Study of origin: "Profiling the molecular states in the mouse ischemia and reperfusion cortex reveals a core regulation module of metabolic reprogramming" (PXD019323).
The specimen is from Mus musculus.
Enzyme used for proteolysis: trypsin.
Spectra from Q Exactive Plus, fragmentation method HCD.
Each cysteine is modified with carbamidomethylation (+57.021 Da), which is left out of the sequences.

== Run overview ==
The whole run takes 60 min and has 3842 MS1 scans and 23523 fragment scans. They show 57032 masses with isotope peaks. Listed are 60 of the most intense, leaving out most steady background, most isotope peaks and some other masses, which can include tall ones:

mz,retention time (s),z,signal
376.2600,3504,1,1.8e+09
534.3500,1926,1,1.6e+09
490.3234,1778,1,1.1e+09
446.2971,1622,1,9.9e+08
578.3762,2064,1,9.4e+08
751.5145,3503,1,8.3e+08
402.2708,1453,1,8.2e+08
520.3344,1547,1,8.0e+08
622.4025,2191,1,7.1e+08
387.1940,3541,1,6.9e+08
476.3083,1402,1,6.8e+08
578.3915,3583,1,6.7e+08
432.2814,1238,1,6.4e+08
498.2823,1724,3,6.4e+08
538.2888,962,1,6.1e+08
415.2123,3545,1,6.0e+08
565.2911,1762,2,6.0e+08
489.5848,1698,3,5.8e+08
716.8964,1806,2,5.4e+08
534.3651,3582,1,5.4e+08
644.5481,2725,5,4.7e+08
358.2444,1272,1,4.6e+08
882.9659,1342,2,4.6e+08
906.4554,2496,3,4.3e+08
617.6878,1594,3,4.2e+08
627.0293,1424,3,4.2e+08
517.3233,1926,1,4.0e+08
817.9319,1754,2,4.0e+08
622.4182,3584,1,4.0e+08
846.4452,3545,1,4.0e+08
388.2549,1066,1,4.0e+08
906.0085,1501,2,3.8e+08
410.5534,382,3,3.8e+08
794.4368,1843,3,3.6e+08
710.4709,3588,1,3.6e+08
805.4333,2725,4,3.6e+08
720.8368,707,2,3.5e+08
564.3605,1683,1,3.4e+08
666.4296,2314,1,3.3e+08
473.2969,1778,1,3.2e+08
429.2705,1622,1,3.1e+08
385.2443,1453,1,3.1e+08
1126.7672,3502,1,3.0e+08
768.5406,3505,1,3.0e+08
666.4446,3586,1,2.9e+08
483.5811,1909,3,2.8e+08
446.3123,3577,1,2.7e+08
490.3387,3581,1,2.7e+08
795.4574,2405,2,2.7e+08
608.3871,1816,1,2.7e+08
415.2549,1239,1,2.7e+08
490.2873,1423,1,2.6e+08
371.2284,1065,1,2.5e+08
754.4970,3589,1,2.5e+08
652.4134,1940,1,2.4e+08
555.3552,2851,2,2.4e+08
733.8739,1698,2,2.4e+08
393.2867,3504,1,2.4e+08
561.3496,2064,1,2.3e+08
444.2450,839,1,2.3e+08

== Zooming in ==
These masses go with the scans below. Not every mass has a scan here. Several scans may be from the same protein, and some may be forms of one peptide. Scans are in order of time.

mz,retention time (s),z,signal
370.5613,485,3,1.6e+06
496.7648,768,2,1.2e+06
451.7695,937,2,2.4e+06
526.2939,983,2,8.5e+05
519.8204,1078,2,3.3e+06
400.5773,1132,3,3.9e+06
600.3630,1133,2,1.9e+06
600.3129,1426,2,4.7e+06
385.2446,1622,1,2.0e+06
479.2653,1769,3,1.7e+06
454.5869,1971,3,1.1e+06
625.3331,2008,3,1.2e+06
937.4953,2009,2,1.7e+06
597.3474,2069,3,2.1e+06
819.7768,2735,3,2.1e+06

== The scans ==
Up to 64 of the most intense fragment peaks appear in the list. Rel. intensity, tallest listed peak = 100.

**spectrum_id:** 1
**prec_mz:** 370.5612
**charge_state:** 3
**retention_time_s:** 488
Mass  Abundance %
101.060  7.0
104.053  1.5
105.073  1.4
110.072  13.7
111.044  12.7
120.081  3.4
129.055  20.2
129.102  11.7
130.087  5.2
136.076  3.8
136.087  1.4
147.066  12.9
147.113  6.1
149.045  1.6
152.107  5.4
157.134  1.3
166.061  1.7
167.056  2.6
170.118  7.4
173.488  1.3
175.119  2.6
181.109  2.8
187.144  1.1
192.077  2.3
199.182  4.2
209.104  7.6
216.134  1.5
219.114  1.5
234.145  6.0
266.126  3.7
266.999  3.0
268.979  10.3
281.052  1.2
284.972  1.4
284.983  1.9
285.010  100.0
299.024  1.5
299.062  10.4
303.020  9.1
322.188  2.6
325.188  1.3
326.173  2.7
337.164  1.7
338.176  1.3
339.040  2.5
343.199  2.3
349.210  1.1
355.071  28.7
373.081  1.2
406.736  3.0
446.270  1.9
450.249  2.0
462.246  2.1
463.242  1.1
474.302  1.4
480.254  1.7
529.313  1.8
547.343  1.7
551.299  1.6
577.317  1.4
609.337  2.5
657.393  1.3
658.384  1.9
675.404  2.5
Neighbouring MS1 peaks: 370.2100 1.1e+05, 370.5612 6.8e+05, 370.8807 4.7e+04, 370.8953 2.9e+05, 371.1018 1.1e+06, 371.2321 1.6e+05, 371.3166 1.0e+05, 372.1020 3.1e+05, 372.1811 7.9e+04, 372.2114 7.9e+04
Call: LLAHQK(hib)VSK
Confidence: tentative
Annotation:
mz,ion
110.072,immonium H
129.102,y1-H2O
130.087,y1-NH3
147.113,y1
199.182,a2
216.134,y2-H2O
234.145,y2
406.736,y6²⁺
547.343,y4
657.393,y5-H2O
658.384,y5-NH3
675.404,y5

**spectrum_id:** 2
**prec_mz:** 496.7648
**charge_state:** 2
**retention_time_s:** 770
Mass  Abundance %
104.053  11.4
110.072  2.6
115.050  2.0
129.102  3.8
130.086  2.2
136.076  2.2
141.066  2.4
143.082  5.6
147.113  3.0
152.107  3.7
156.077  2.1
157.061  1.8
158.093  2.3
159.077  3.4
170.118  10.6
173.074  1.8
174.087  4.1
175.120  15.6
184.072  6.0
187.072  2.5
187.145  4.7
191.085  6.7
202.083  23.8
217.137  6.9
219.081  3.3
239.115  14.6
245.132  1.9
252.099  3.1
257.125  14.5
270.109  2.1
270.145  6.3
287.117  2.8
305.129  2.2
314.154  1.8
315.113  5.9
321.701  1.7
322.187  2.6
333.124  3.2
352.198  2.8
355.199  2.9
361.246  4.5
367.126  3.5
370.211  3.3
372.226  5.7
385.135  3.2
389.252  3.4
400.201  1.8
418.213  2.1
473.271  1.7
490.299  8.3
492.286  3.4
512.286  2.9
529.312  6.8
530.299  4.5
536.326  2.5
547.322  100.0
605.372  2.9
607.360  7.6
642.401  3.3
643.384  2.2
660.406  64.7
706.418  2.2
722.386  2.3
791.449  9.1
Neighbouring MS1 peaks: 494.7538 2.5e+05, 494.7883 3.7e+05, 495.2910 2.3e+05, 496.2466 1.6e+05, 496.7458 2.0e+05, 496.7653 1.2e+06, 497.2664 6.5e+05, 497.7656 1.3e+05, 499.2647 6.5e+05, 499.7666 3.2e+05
Call: GGSMLGTK(hib)R
Confidence: good
Annotation:
mz,ion
104.053,immonium M
115.050,b2
141.066,int GT-H2O
158.093,y1-NH3
159.077,int GT
174.087,a3
175.120,y1
184.072,b3-H2O
191.085,int SM-CO
202.083,b3
217.137,int ML-CO
219.081,int SM
245.132,int ML
305.129,a4
315.113,b4-H2O
321.701,y5-H2O²⁺
333.124,b4
372.226,y2-NH3
389.252,y2
473.271,y3-NH3
490.299,y3
529.312,y4-H2O
530.299,y4-NH3
547.322,y4
642.401,y5-H2O
643.384,y5-NH3
660.406,y5
791.449,y6

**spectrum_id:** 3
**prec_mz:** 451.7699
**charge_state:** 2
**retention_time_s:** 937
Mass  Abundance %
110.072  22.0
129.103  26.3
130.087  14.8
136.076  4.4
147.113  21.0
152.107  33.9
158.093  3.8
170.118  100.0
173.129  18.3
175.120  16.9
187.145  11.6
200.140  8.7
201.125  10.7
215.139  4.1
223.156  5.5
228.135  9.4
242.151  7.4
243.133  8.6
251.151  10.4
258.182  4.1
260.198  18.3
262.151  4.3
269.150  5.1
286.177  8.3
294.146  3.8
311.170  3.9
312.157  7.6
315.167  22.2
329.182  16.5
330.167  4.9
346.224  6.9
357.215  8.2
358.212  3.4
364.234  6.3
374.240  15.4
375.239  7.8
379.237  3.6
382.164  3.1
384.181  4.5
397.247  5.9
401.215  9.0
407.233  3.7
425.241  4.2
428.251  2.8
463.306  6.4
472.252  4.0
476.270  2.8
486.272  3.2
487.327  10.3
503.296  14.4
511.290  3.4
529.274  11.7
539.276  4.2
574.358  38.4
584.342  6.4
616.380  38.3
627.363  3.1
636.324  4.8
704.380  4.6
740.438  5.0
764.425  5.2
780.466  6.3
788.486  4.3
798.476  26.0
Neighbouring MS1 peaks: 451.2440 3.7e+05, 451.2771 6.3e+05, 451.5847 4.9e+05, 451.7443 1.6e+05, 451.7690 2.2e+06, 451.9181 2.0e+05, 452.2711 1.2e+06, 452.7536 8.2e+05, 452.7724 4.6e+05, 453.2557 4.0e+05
Call: NK(hib)SLNLK
Confidence: good
Annotation:
mz,ion
129.103,y1-H2O
130.087,y1-NH3
147.113,y1
260.198,y2
311.170,b2-H2O
312.157,b2-NH3
315.167,int SLN
329.182,b2
357.215,y3-NH3
374.240,y3
428.251,int SLNL
487.327,y4
511.290,b4-H2O
574.358,y5
788.486,y6

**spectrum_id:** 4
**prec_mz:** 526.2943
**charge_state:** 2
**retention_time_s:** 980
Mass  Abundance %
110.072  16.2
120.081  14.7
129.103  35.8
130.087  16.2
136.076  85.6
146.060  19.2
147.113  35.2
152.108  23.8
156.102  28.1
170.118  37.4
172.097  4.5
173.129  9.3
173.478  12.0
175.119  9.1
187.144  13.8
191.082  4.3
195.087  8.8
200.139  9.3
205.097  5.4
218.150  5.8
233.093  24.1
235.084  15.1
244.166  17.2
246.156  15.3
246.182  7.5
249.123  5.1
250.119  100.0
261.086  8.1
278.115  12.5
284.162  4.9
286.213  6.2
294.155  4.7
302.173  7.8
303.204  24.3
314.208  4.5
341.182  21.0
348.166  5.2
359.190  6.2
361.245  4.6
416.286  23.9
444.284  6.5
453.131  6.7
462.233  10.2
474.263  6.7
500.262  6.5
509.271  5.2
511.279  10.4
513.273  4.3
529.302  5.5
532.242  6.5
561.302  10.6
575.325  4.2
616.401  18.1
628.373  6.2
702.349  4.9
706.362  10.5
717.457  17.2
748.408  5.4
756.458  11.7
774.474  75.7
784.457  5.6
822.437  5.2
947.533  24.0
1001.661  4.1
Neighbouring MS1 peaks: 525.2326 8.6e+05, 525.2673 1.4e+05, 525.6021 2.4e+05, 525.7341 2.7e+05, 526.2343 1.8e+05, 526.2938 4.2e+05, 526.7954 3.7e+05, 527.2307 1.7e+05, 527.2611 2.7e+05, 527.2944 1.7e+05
Call: NYGTK(lac)LGVK
Confidence: good
Annotation:
mz,ion
129.103,y1-H2O
130.087,y1-NH3
136.076,immonium Y
147.113,y1
246.182,y2
250.119,a2
261.086,b2-NH3
278.115,b2
284.162,int TK(lac)-H2O
286.213,int K(lac)L-CO
302.173,int TK(lac)
303.204,y3
314.208,int K(lac)L
416.286,y4
616.401,y5
717.457,y6
756.458,y7-H2O
774.474,y7

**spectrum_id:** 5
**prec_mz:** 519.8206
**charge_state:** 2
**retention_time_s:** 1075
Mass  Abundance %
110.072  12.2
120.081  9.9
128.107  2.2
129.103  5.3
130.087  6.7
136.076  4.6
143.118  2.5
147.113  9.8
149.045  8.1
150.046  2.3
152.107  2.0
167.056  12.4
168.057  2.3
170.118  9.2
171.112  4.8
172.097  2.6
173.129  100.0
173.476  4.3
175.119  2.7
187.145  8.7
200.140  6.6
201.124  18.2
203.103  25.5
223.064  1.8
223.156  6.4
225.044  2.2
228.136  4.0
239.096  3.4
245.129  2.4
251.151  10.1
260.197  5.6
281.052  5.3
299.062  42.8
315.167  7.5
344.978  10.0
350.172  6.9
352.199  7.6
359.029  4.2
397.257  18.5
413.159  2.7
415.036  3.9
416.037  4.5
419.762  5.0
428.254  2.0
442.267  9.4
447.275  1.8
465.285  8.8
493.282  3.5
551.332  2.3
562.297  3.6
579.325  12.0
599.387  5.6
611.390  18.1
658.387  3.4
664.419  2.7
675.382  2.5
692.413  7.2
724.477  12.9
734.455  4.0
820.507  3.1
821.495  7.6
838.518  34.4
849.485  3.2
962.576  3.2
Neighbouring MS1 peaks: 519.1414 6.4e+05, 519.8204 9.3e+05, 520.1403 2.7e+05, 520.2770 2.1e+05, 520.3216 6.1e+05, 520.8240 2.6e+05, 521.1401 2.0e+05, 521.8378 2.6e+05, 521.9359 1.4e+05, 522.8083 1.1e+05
Call: SLNLK(hib)HIK
Confidence: good
Annotation:
mz,ion
110.072,immonium H
129.103,y1-H2O
130.087,y1-NH3
147.113,y1
173.129,a2
200.140,int LN-CO
201.124,b2
223.156,int HI-CO
228.136,int LN
251.151,int HI
260.197,y2
315.167,b3
352.199,int K(hib)H
397.257,y3
419.762,y6²⁺
428.254,b4
442.267,int NLK(hib)
465.285,int LK(hib)H
579.325,int NLK(hib)H
611.390,y4
724.477,y5
821.495,y6-NH3
838.518,y6

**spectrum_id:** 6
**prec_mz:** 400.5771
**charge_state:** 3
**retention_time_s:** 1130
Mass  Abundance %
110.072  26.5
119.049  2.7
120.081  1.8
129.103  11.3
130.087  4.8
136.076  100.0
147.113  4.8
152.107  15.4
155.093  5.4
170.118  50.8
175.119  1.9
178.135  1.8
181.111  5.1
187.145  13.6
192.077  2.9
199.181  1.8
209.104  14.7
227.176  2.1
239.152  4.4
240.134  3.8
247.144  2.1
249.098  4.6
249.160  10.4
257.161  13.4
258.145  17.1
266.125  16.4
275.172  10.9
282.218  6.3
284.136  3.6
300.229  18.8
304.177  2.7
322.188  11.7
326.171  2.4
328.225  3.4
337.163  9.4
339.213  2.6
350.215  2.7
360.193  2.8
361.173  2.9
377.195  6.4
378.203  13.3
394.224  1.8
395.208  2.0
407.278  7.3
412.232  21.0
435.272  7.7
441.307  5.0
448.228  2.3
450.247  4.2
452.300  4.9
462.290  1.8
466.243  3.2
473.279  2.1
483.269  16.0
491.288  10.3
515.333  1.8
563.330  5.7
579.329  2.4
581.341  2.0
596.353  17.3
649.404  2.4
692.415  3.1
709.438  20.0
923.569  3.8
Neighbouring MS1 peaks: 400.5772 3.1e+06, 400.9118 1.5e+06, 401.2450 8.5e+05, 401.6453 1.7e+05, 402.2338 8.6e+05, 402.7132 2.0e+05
Call: IYK(hib)LLAHQK
Confidence: good
Annotation:
mz,ion
110.072,immonium H
129.103,y1-H2O
130.087,y1-NH3
136.076,immonium Y
147.113,y1
199.181,int LL-CO
209.104,int AH
227.176,int LL
249.160,a2
257.161,y2-H2O
258.145,y2-NH3
266.125,int HQ
275.172,y2
300.229,int K(hib)L-CO
322.188,int LAH
328.225,int K(hib)L
337.163,int AHQ
378.203,int YK(hib)
394.224,y3-H2O
395.208,y3-NH3
412.232,y3
435.272,int LLAH
441.307,int K(hib)LL
450.247,int LAHQ
462.290,y7²⁺
466.243,y4-NH3
473.279,b3-H2O
483.269,y4
491.288,b3
579.329,y5-NH3
596.353,y5
692.415,y6-NH3
709.438,y6
923.569,y7

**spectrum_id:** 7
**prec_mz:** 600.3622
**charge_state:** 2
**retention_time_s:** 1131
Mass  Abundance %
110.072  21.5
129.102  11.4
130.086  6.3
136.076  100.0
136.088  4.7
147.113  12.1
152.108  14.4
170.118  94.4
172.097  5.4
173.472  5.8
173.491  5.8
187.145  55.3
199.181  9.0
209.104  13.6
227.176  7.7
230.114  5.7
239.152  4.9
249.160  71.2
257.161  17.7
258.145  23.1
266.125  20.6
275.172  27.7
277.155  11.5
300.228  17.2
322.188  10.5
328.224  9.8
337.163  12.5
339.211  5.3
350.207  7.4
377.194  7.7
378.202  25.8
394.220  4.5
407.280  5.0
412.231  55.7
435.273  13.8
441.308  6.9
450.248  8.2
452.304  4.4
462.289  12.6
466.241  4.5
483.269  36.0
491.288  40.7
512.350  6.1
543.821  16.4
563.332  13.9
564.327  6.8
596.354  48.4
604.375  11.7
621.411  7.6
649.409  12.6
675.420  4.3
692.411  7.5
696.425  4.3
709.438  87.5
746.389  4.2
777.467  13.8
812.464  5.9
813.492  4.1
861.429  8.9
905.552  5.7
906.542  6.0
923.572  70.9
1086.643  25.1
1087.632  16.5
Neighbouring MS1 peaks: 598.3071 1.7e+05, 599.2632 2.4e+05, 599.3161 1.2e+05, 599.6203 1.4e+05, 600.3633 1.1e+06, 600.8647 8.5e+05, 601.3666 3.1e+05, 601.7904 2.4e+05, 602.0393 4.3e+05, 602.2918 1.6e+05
Same neutral mass as scan 6, in a different charge state and at about the same time. Shared peaks include scan 6's y1, y2, y3, y4, y5, y6, y7 and y7²⁺.
Call: IYK(hib)LLAHQK
Confidence: good
Annotation:
mz,ion
110.072,immonium H
129.102,y1-H2O
130.086,y1-NH3
136.076,immonium Y
147.113,y1
199.181,int LL-CO
209.104,int AH
227.176,int LL
249.160,a2
257.161,y2-H2O
258.145,y2-NH3
266.125,int HQ
275.172,y2
277.155,b2
300.228,int K(hib)L-CO
322.188,int LAH
328.224,int K(hib)L
337.163,int AHQ
350.207,int YK(hib)-CO
378.202,int YK(hib)
394.220,y3-H2O
412.231,y3
435.273,int LLAH
441.308,int K(hib)LL
450.248,int LAHQ
462.289,y7²⁺
466.241,y4-NH3
483.269,y4
491.288,b3
543.821,y8²⁺
596.354,y5
604.375,b4
692.411,y6-NH3
709.438,y6
906.542,y7-NH3
923.572,y7
1086.643,y8

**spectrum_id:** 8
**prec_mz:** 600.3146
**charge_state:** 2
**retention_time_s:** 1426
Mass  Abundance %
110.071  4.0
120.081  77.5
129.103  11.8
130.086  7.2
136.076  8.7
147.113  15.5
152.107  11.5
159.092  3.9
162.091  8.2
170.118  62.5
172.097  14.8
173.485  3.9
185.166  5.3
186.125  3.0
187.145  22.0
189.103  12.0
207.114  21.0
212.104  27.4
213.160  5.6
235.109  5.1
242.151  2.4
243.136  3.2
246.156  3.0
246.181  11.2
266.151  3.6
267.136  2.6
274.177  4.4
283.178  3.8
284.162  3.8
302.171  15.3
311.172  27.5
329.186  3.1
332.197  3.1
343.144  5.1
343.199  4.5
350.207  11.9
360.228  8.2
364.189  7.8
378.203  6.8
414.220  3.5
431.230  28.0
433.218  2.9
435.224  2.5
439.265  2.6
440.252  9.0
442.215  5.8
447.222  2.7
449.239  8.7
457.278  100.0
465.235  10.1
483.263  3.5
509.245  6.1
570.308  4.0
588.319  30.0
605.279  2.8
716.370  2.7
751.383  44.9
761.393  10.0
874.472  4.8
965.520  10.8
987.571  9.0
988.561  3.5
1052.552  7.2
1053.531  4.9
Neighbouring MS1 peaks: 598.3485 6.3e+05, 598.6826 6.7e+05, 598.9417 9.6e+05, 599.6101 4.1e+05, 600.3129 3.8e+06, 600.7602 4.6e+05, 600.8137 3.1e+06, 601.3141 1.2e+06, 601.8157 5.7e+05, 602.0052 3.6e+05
Call: FSK(hib)YMPNVK
Confidence: good
Annotation:
mz,ion
120.081,immonium F
129.103,y1-H2O
130.086,y1-NH3
136.076,immonium Y
147.113,y1
207.114,a2
212.104,int PN
235.109,b2
246.181,y2
274.177,int SK(hib)-CO
284.162,int SK(hib)-H2O
302.171,int SK(hib)
311.172,int PNV
343.144,int MPN
343.199,y3-NH3
350.207,int K(hib)Y-CO
360.228,y3
378.203,int K(hib)Y
431.230,b3-H2O
439.265,y4-H2O
440.252,y4-NH3
442.215,int MPNV
447.222,int SK(hib)Y-H2O
449.239,b3
457.278,y4
465.235,int SK(hib)Y
483.263,y7²⁺
509.245,int K(hib)YM
588.319,y5
751.383,y6
965.520,y7
1052.552,y8

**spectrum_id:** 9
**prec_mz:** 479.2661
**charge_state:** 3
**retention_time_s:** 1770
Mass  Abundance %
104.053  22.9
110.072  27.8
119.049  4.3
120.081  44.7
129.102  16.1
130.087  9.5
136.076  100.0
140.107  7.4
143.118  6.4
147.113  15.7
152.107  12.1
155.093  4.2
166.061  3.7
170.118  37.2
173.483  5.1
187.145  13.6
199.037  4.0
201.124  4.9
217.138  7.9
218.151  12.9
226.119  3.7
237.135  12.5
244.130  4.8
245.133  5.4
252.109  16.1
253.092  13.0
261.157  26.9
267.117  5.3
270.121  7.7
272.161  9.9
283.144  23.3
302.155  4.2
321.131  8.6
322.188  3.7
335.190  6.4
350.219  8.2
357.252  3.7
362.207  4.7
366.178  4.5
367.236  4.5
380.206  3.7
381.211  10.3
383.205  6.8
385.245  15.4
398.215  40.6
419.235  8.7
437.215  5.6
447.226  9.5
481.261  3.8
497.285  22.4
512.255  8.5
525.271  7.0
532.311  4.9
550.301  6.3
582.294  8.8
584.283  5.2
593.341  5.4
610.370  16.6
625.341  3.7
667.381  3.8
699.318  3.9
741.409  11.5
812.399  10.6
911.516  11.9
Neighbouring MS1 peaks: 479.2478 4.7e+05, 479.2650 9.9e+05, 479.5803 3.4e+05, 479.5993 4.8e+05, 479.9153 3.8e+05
Call: YFK(hib)GLMLVHNK
Confidence: good
Annotation:
mz,ion
104.053,immonium M
110.072,immonium H
120.081,immonium F
129.102,y1-H2O
130.087,y1-NH3
136.076,immonium Y
147.113,y1
217.138,int LM-CO
237.135,int VH
244.130,y2-NH3
245.133,int LM
252.109,int HN
261.157,y2
272.161,int K(hib)G
283.144,a2
302.155,int GLM
350.219,int LVH
362.207,int FK(hib)
380.206,y3-H2O
385.245,int K(hib)GL
398.215,y3
419.235,y7-NH3²⁺
481.261,int MLVH
497.285,y4
525.271,b3
532.311,int FK(hib)GL
582.294,b4
593.341,y5-NH3
610.370,y5
741.409,y6
911.516,y8

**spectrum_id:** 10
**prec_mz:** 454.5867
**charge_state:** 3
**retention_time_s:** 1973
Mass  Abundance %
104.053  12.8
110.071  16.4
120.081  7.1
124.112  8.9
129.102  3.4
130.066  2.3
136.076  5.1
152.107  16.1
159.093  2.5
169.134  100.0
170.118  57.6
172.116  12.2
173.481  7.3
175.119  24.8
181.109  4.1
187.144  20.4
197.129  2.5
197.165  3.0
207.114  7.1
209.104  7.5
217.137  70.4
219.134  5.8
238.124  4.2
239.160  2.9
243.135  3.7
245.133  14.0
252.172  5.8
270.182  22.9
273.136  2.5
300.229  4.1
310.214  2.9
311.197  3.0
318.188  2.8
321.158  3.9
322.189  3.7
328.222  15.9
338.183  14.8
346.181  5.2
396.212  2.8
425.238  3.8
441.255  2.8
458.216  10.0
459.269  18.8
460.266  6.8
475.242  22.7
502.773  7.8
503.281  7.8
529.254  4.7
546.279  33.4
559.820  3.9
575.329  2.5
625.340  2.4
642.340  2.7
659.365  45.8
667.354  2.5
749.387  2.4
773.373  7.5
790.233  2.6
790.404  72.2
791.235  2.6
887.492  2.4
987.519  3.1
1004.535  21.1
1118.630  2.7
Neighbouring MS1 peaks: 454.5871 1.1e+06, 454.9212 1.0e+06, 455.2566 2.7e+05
Call: LMLK(hib)MLAHYR
Confidence: good
Annotation:
mz,ion
104.053,immonium M
110.071,immonium H
136.076,immonium Y
175.119,y1
181.109,int AH-CO
209.104,int AH
217.137,a2
238.124,y3²⁺
245.133,b2
300.229,int LK(hib)-CO
318.188,int K(hib)M-CO
321.158,y2-NH3
322.189,int LAH
328.222,int LK(hib)
338.183,y2
346.181,int K(hib)M
458.216,y3-NH3
475.242,y3
502.773,y7²⁺
529.254,y4-NH3
546.279,y4
642.340,y5-NH3
659.365,y5
773.373,y6-NH3
790.404,y6
987.519,y7-NH3
1004.535,y7

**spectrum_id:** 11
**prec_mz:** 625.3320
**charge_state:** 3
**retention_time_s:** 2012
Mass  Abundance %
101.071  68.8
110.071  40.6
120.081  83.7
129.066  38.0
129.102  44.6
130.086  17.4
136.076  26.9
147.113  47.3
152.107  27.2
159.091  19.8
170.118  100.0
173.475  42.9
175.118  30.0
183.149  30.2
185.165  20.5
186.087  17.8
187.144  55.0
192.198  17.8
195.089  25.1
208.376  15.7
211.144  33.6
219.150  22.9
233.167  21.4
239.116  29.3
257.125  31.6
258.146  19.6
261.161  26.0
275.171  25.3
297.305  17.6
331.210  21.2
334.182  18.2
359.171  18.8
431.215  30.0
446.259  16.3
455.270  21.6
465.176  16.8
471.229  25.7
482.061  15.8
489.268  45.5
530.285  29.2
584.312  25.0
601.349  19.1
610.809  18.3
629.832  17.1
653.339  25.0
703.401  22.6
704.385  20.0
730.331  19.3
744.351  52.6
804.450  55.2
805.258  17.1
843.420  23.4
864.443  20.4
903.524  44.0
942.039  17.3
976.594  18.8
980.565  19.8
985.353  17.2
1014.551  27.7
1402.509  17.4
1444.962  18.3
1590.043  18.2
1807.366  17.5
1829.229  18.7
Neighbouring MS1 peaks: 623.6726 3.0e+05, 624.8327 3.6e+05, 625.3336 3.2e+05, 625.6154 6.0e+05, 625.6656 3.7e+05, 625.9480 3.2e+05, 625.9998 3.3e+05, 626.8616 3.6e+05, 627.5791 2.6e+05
Call: LPLMECVQVTK(hib)DVQK
Confidence: good
Annotation:
mz,ion
101.071,immonium Q
129.102,y1-H2O
130.086,y1-NH3
147.113,y1
183.149,a2
211.144,b2
258.146,y2-NH3
275.171,y2
431.215,int TK(hib)D
455.270,b4
471.229,int PLME
489.268,y4
530.285,int VTK(hib)D
584.312,b5
703.401,y5
730.331,int PLMECV
744.351,b6
804.450,y6
843.420,b7
864.443,b14²⁺
903.524,y7
1014.551,y8-NH3

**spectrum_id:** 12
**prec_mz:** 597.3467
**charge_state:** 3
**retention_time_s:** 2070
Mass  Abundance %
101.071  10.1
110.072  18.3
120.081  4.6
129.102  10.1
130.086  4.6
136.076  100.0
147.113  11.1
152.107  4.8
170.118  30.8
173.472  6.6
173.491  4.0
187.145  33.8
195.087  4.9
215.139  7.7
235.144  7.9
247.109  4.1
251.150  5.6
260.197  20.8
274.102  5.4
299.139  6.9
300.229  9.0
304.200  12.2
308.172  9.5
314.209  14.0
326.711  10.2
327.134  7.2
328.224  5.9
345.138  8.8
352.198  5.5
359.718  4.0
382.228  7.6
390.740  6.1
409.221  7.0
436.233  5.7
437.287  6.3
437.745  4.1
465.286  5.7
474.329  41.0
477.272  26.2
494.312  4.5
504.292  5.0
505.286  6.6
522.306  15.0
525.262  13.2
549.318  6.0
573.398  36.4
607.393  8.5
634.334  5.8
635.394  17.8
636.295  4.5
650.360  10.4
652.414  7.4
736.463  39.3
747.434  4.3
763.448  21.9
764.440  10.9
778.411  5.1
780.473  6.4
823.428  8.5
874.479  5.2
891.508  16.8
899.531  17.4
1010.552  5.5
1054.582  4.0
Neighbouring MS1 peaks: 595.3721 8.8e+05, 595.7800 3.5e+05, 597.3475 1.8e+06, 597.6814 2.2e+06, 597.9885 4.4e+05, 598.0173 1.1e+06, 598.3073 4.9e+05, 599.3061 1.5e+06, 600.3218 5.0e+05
Call: LTLHGLQQYYVK(hib)LK
Confidence: good
Annotation:
mz,ion
101.071,immonium Q
110.072,immonium H
129.102,y1-H2O
130.086,y1-NH3
136.076,immonium Y
147.113,y1
187.145,a2
195.087,int HG
215.139,b2
251.150,int LH
260.197,y2
299.139,int YY-CO
300.229,a3
308.172,int LHG
314.209,int VK(hib)
327.134,int YY
328.224,b3
352.198,int TLH
382.228,b7²⁺
409.221,int TLHG
436.233,int HGLQ
437.287,a4
437.745,b8-NH3²⁺
465.286,b4
474.329,y3
477.272,int YVK(hib)
494.312,a5
504.292,b5-H2O
522.306,b5
573.398,y4
607.393,a6
635.394,b6
736.463,y5
763.448,b7
874.479,b8-NH3
891.508,b8
899.531,y6
1010.552,y7-NH3
1054.582,b9

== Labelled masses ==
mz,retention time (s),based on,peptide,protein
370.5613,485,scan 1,LLAHQK(hib)VSK (only a guess),"Pfkl, if the peptide is right"
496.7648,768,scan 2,GGSMLGTK(hib)R,Pfkl
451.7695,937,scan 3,NK(hib)SLNLK,Ddx39b
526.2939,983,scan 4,NYGTK(lac)LGVK,Pfkl
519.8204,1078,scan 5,SLNLK(hib)HIK,Ddx39b
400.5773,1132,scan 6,IYK(hib)LLAHQK,Pfkl
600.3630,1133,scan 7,IYK(hib)LLAHQK,Pfkl
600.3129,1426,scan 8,FSK(hib)YMPNVK,Ddx39b
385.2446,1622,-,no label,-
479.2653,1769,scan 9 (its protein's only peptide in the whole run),YFK(hib)GLMLVHNK,Gnpda1 (rests on one peptide)
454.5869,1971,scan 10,LMLK(hib)MLAHYR,Pfkl
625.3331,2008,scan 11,LPLMECVQVTK(hib)DVQK,Pfkl
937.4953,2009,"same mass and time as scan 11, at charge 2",LPLMECVQVTK(hib)DVQK,Pfkl
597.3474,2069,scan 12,LTLHGLQQYYVK(hib)LK,Ddx39b (or a close relative)
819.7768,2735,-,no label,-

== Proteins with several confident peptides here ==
- Scans 2, 4, 6, 7, 10 and 11: 5 peptides of ATP-dependent 6-phosphofructokinase, liver type (Pfkl, P12382). These scans cover residues 346-360, 384-392, 462-470, 673-681 and 746-755 of its 780 residues. Scan 1 may belong here too.
- Scans 3, 5, 8 and 12: 4 peptides of Spliceosome RNA helicase Ddx39b (Ddx39b, Q9Z1N5). These scans cover residues 136-144, 182-191 and 257-270 of its 428 residues. 1 of the peptides could also come from a close relative.